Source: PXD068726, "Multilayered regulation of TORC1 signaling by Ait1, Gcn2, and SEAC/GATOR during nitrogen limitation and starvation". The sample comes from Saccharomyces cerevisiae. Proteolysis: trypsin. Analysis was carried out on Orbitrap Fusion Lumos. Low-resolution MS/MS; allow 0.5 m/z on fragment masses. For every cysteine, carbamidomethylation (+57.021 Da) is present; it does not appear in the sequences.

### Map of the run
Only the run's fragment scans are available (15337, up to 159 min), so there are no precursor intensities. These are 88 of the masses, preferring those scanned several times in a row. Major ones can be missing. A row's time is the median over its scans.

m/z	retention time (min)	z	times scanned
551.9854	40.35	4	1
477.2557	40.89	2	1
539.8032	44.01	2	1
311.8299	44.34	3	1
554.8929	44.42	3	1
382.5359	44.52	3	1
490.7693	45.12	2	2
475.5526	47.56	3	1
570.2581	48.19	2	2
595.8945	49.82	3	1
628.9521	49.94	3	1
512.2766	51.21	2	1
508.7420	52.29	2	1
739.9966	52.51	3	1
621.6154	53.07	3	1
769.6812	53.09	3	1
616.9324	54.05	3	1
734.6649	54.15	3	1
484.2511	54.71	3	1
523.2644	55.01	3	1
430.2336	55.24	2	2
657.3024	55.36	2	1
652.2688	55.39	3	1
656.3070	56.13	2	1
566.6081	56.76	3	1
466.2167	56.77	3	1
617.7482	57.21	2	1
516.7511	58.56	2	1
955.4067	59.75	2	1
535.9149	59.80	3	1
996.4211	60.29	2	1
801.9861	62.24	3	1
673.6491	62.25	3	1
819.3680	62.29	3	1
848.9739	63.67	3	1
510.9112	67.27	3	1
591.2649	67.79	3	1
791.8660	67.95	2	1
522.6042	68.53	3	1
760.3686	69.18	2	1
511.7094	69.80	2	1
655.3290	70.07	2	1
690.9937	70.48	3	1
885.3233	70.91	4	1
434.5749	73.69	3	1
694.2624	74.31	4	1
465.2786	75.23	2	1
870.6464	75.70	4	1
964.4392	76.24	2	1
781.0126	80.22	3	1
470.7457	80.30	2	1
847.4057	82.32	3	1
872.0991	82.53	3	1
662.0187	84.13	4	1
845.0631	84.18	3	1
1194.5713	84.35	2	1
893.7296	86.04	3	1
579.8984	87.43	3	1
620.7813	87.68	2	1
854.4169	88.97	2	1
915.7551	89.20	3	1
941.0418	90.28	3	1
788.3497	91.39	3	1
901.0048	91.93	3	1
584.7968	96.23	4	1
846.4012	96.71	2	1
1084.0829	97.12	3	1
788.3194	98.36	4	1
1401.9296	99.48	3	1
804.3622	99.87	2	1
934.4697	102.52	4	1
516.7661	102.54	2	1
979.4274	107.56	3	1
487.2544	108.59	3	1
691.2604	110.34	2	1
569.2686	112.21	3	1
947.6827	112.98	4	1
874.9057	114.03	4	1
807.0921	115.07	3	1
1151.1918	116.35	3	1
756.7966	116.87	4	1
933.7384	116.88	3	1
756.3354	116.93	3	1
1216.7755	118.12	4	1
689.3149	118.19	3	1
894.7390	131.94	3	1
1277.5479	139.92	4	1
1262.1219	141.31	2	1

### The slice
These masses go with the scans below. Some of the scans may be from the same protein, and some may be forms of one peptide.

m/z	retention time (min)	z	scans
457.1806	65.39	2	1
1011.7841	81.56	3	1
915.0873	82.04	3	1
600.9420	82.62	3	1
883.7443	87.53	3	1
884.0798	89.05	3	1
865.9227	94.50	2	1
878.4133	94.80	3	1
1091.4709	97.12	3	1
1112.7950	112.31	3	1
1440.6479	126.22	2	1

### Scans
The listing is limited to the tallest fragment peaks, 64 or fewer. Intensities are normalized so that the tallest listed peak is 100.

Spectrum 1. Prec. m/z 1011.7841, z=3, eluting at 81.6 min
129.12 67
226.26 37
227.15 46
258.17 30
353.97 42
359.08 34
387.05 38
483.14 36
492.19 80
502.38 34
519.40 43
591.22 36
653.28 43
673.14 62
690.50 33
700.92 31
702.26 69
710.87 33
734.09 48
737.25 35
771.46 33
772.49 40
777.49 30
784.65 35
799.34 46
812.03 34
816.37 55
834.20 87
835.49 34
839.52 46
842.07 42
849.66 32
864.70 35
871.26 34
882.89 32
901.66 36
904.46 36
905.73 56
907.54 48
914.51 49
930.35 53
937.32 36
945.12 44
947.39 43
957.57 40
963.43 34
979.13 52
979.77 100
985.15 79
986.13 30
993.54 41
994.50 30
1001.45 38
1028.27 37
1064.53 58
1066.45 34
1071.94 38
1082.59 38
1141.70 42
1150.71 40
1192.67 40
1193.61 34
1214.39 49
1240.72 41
Peak annotations:
492.19 → y5
591.22 → y6 +V
690.50 → y7 +V
777.49 → y8 +S
834.20 → y9 +G
1064.53 → y11 +DD
1192.67 → y12 +K
710.87 → y14 2+ +DL
1082.59 → y21 2+
799.34 → b6
864.70 → b15 2+
129.12 → a1 or y1-H2O
979.13 → parent-H3PO4 3+
1193.61 → y12 M+1
Putative peptide: RQS(ph)EAFAGQNEDEADLKDDGSVVSGSNK
Probability correct: 99%
From: Protein TOM71 (TOM71, P38825)

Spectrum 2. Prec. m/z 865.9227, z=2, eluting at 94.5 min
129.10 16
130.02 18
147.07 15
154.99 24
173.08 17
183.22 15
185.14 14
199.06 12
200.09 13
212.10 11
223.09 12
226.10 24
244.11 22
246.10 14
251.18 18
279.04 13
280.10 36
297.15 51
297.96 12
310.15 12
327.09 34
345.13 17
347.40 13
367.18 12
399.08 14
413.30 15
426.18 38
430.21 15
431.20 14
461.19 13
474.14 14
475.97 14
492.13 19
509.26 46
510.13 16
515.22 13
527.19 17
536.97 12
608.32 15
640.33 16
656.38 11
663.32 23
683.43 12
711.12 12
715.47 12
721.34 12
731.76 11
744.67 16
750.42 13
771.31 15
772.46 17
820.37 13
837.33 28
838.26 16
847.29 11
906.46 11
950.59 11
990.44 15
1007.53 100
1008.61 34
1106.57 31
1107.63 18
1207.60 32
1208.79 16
Peak annotations:
147.07 → y1 +K
246.10 → y2 +V
461.19 → y4 +NT
663.32 → y6 +TT
750.42 → y7 +S
837.33 → y8 +S
950.59 → y9 +L
475.97 → y9 2+
1007.53 → y10 +G
1106.57 → y11 +V
1207.60 → y12 +T
129.10 → y1-H2O
130.02 → y1-NH3
820.37 → y8-NH3
990.44 → y10-NH3
183.22 → b2-H3PO4
297.15 → b3-H3PO4
426.18 → b4-H3PO4
527.19 → b5-H3PO4
683.43 → b7-H3PO4
367.18 → a3
838.26 → y8 M+1
1008.61 → y10 M+1
1107.63 → y11 M+1
1208.79 → y12 M+1
Putative peptide: S(ph)INETVGLSSTTNTVK
Probability correct: 98%
From: m7GpppN-mRNA hydrolase (DCP2, P53550)

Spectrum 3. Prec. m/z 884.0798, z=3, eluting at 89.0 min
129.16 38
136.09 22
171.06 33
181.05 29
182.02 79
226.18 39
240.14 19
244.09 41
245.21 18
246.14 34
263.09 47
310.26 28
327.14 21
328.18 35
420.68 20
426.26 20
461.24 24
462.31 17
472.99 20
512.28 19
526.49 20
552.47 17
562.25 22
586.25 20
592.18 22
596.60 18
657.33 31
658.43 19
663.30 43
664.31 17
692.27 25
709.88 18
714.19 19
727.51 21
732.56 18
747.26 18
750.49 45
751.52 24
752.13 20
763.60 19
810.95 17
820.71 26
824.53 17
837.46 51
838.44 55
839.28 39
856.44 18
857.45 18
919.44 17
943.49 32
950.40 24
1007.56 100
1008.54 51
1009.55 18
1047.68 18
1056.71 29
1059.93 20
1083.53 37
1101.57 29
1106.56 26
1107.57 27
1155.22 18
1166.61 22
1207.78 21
Peak annotations:
246.14 → y2 +VK
562.25 → y5 +TNT
663.30 → y6 +T
750.49 → y7 +S
837.46 → y8 +S
1007.56 → y10 +GL
1106.56 → y11 +V
1207.78 → y12 +T
263.09 → b2 +DM(ox)
919.44 → b8
657.33 → b11 2+ +S(ph)IN
129.16 → y1-H2O
1101.57 → b10-H3PO4
461.24 → y4 or b4
950.40 → y9 or b17 2+
664.31 → y6 M+1
751.52 → y7 M+1
1008.54 → y10 M+1
Putative peptide: DM(ox)PTESNKS(ph)INETVGLSSTTNTVK isolated at M+1
Probability correct: 50%
Not ruled out: DM(ox)PTES(ph)NKSINETVGLSSTTNTVK isolated at M+1 (confidence 30%); DM(ox)PT(ph)ESNKSINETVGLSSTTNTVK isolated at M+1 (confidence 15%)
From: m7GpppN-mRNA hydrolase (DCP2, P53550)

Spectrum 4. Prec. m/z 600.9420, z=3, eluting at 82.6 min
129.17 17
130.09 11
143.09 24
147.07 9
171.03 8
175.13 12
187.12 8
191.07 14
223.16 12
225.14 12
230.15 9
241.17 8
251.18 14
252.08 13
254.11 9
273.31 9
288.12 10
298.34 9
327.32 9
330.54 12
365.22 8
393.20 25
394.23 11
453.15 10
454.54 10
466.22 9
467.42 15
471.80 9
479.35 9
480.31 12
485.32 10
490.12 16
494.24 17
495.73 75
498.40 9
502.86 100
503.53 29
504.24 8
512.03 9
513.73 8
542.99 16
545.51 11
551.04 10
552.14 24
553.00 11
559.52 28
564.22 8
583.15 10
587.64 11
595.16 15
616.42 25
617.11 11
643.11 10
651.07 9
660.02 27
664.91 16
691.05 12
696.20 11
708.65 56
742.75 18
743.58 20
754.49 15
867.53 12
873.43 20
Peak annotations:
175.13 → y1 +R
545.51 → y4 +RIT
467.42 → y8 2+
502.86 → y9 2+ +A
559.52 → y10 2+ +I
616.42 → y11 2+ +N
660.02 → y12 2+ +S
708.65 → y13 2+ +P
495.73 → y14-H3PO4 3+
288.12 → b3-H3PO4
552.14 → b5-H2O
191.07 → a2
595.16 → parent-H2O 3+
553.00 → b5-H2O M+1
Putative peptide: SMS(ph)PSNIASGEDRITR
Probability correct: 90%
Not ruled out: S(ph)MSPSNIASGEDRITR (confidence 5%)
From: Uncharacterized protein YER079W (YER079W, P40052)

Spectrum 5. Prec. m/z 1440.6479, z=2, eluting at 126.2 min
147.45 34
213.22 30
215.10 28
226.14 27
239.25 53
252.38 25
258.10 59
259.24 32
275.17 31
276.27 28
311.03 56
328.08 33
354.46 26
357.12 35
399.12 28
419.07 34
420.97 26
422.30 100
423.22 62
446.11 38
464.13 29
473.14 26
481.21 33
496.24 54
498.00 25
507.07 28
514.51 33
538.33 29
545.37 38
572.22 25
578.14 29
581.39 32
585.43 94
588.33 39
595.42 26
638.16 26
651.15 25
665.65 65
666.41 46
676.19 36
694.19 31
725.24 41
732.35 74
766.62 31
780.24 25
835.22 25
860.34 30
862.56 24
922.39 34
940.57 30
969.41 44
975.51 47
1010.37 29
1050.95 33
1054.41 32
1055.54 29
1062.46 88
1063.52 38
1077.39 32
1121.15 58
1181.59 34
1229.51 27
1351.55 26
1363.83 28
Peak annotations:
275.17 → y2 +QK
422.30 → y3 +F
585.43 → y4 +Y
732.35 → y5 +F
860.34 → y6 +Q
975.51 → y7 +D
1062.46 → y8 +S
1363.83 → y11 +TSL
311.03 → b3-H3PO4
780.24 → b7-H2O
1063.52 → y8 M+1
Putative peptide: LNT(ph)TSNSNLTSDSTTSLSDQFYFQK isolated at M+1
Probability correct: 20%
Not ruled out: LNTTS(ph)NSNLTSDSTTSLSDQFYFQK isolated at M+1 (confidence 20%); LNTT(ph)SNSNLTSDSTTSLSDQFYFQK isolated at M+1 (confidence 15%); LNTTSNS(ph)NLTSDSTTSLSDQFYFQK isolated at M+1 (confidence 5%)
From: Uncharacterized protein YER079W (YER079W, P40052), if the peptide is right

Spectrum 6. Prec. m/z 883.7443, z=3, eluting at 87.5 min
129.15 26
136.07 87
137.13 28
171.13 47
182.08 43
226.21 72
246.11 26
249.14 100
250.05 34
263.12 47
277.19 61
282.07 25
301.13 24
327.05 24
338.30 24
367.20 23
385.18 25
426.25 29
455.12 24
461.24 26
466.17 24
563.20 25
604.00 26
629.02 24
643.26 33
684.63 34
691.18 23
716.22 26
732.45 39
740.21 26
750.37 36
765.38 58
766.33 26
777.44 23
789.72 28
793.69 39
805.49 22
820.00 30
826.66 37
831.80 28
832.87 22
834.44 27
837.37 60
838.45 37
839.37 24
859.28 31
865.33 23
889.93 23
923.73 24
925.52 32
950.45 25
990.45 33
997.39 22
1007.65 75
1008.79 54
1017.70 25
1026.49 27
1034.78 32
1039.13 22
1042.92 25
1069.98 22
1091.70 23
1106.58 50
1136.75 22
Relative to scan 2, the neutral mass is about 918.38 Da heavier. Recurring here: scan 2's y2, y4, y7, y8, y9, y10 and y11.
Peak annotations:
246.11 → y2 +VK
461.24 → y4 +NT
750.37 → y7 +STT
837.37 → y8 +S
950.45 → y9 +L
1007.65 → y10 +G
1106.58 → y11 +V
889.93 → y17 2+
990.45 → y19 2+ +SN
263.12 → b2 +DM(ox)
129.15 → y1-H2O
838.45 → y8 M+1
1008.79 → y10 M+1
Putative peptide: DM(ox)PT(ph)ESNKSINETVGLSSTTNTVK
Probability correct: 50%
Not ruled out: DM(ox)PTES(ph)NKSINETVGLSSTTNTVK (confidence 40%); DM(ox)PTESNKS(ph)INETVGLSSTTNTVK (confidence 10%)
From: m7GpppN-mRNA hydrolase (DCP2, P53550)

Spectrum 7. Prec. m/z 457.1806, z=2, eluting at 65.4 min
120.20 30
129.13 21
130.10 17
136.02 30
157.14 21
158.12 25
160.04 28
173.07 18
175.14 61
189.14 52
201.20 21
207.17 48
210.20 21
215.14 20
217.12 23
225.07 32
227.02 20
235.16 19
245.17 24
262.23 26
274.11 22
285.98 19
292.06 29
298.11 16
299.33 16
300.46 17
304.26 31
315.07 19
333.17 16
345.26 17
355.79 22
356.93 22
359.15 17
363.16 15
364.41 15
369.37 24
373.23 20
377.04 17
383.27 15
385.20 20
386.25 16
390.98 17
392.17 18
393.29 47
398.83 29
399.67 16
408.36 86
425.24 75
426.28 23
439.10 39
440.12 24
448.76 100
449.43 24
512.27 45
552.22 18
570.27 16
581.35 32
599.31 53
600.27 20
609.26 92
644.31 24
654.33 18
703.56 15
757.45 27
Peak annotations:
175.14 → y1 +R
262.23 → y2 +S
425.24 → y3 +Y
512.27 → y4 +S
599.31 → y5 +S
315.07 → b2 +S(ph)F
157.14 → y1-H2O
158.12 → y1-NH3
245.17 → y2-NH3
217.12 → b2-H3PO4
304.26 → b3-H3PO4
408.36 → parent-H3PO4 2+
120.20 → F immonium
136.02 → Y immonium
426.28 → y3 M+1
600.27 → y5 M+1
Putative peptide: S(ph)FSSYSR
Probability correct: 90%
From: Calcium-channel protein CCH1 (CCH1, P50077)

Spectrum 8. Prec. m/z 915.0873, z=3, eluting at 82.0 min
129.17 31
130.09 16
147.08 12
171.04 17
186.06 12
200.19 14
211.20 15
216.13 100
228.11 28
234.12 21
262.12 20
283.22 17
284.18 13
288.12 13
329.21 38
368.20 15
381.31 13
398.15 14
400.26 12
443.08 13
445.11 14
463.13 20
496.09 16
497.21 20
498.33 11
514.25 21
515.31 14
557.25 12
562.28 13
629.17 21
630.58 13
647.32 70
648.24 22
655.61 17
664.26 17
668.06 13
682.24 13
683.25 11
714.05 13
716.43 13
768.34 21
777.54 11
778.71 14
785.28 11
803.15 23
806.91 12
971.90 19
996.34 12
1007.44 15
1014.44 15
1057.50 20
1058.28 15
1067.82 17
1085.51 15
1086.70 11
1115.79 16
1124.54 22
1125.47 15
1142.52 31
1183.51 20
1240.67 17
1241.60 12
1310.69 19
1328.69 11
Peak annotations:
147.08 → y1 +K
234.12 → y2 +S
463.13 → y4 +TQ
647.32 → y6 +PS
1183.51 → y11
1240.67 → y12 +G
714.05 → y13 2+ +W
971.90 → y18 2+
1115.79 → y21 2+ +SAE
216.13 → b2 +TN
329.21 → b3 +L
443.08 → b4 +N
514.25 → b5 +A
129.17 → y1-H2O
716.43 → y7-H3PO4
1085.51 → y11-H3PO4
1328.69 → y13-H3PO4
497.21 → b5-NH3
1142.52 → b23-H3PO4 2+ or y12-H3PO4
648.24 → y6 M+1
1086.70 → y11-H3PO4 M+1
1241.60 → y12 M+1
Putative peptide: TNLNASAESNSVEWGPGKSS(ph)PSTQSK
Probability correct: 90%
Not ruled out: TNLNASAESNSVEWGPGKS(ph)SPSTQSK (confidence 10%)
From: m7GpppN-mRNA hydrolase (DCP2, P53550)

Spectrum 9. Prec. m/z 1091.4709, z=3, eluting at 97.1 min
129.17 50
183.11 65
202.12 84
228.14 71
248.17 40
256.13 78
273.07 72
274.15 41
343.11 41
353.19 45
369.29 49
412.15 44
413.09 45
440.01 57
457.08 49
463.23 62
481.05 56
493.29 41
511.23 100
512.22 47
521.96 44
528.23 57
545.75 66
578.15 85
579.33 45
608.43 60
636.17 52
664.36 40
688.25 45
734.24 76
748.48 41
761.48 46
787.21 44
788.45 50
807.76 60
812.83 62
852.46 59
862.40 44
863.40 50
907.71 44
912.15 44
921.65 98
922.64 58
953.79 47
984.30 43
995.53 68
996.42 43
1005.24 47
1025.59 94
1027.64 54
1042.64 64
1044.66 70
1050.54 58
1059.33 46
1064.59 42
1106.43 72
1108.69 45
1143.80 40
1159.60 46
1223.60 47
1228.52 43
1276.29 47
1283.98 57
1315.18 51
Peak annotations:
248.17 → y2 +TK
463.23 → y4 +NT
578.15 → y5 +D
1223.60 → y11
202.12 → b2 +SN
273.07 → b3 +A
1025.59 → b19 2+
Putative peptide: SNADSAPLDNANYPLSDHS(ph)PSLNSM(ox)DNTTK
Probability correct: 55%
Not ruled out: SNADSAPLDNANYPLS(ph)DHSPSLNSM(ox)DNTTK (confidence 10%); SNADSAPLDNANY(ph)PLSDHSPSLNSM(ox)DNTTK (confidence 5%); SNADS(ph)APLDNANYPLSDHSPSLNSM(ox)DNTTK (confidence 5%)
From: Uncharacterized protein YER079W (YER079W, P40052), if the peptide is right

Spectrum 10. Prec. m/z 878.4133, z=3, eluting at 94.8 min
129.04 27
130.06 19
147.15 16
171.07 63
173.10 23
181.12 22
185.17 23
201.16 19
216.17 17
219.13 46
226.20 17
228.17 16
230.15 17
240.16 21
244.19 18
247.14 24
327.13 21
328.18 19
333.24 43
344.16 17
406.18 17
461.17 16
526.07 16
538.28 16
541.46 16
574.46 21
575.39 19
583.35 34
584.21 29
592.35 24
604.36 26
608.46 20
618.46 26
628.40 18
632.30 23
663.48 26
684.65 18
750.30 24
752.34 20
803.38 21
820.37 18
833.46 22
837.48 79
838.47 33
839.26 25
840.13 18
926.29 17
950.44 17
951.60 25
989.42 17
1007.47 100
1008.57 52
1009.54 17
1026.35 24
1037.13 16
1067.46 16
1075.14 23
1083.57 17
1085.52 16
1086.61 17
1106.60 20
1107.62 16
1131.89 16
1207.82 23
Peak annotations:
147.15 → y1 +K
461.17 → y4 +NTV
663.48 → y6 +TT
750.30 → y7 +S
837.48 → y8 +S
950.44 → y9 +L
1007.47 → y10 +G
1106.60 → y11 +V
1207.82 → y12 +T
604.36 → y12 2+
247.14 → b2 +DM
344.16 → b3 +P
574.46 → b5 +TE
592.35 → b10 2+
228.17 → y2-H2O
820.37 → y8-NH3
1085.52 → b10-H3PO4
833.46 → b15-H2O 2+
219.13 → a2
838.47 → y8 M+1
1008.57 → y10 M+1
1107.62 → y11 M+1
Putative peptide: DMPTES(ph)NKSINETVGLSSTTNTVK
Probability correct: 45%
Not ruled out: DMPTESNKS(ph)INETVGLSSTTNTVK (confidence 35%); DMPT(ph)ESNKSINETVGLSSTTNTVK (confidence 15%)
From: m7GpppN-mRNA hydrolase (DCP2, P53550)

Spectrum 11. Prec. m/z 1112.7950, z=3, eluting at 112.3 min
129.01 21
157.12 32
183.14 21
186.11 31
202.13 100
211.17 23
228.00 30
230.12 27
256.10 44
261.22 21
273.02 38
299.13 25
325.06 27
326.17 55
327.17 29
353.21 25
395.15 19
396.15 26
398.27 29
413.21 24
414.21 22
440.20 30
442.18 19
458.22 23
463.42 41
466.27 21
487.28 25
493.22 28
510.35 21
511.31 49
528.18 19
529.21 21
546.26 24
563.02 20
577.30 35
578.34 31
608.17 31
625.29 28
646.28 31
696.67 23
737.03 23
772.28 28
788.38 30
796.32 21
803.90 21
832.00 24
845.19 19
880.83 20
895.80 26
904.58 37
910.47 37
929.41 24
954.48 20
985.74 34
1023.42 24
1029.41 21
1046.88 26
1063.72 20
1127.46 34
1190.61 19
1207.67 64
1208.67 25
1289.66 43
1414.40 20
Peak annotations:
463.42 → y4
578.34 → y5 +D
796.32 → y7 +SM
910.47 → y8 +N
1023.42 → y9 +L
1207.67 → y11 +PS
202.13 → b2 +SN
546.26 → b6
772.28 → b15 2+
230.12 → y2-H2O
1190.61 → y11-NH3
1127.46 → y20-H3PO4 2+
458.22 → b5-NH3
528.18 → b6-H2O
529.21 → b6-NH3
625.29 → b7-H2O
904.58 → b17-H2O 2+
1208.67 → y11 M+1
Putative peptide: SNADSAPLDNANYPLS(ph)DHS(ph)PSLNSMDNTTK
Probability correct: 50%
Not ruled out: SNADSAPLDNANY(ph)PLSDHS(ph)PSLNSMDNTTK (confidence 20%); SNADSAPLDNANY(ph)PLS(ph)DHSPSLNSMDNTTK (confidence 5%); SNADSAPLDNANYPLSDHS(ph)PS(ph)LNSMDNTTK (confidence 5%)
From: Uncharacterized protein YER079W (YER079W, P40052)

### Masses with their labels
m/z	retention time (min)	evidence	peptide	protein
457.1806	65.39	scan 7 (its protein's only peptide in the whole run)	S(ph)FSSYSR	CCH1 (rests on one peptide)
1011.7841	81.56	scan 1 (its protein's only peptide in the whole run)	RQS(ph)EAFAGQNEDEADLKDDGSVVSGSNK	TOM71 (rests on one peptide)
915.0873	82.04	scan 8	TNLNASAESNSVEWGPGKSS(ph)PSTQSK (site uncertain)	DCP2
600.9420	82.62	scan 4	SMS(ph)PSNIASGEDRITR (site uncertain)	YER079W
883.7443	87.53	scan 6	DM(ox)PT(ph)ESNKSINETVGLSSTTNTVK (site uncertain)	DCP2
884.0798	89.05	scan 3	DM(ox)PTESNKS(ph)INETVGLSSTTNTVK isolated at M+1 (site uncertain)	DCP2
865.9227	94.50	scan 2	S(ph)INETVGLSSTTNTVK	DCP2
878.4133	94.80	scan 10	DMPTES(ph)NKSINETVGLSSTTNTVK (site uncertain)	DCP2
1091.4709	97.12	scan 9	SNADSAPLDNANYPLSDHS(ph)PSLNSM(ox)DNTTK (uncertain)	YER079W, if the peptide is right
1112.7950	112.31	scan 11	SNADSAPLDNANYPLS(ph)DHS(ph)PSLNSMDNTTK (site uncertain)	YER079W
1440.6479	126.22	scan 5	LNT(ph)TSNSNLTSDSTTSLSDQFYFQK isolated at M+1 (only a guess)	YER079W, if the peptide is right

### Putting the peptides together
- Scans 2, 3, 6, 8 and 10: 3 peptides of m7GpppN-mRNA hydrolase (DCP2, P53550). These scans cover residues 579-604 and 674-697 of its 970 residues.
- Scans 4 and 11: 2 peptides of Uncharacterized protein YER079W (YER079W, P40052). These scans cover residues 39-54 and 174-203 of its 210 residues. Scans 5 and 9 may belong here too.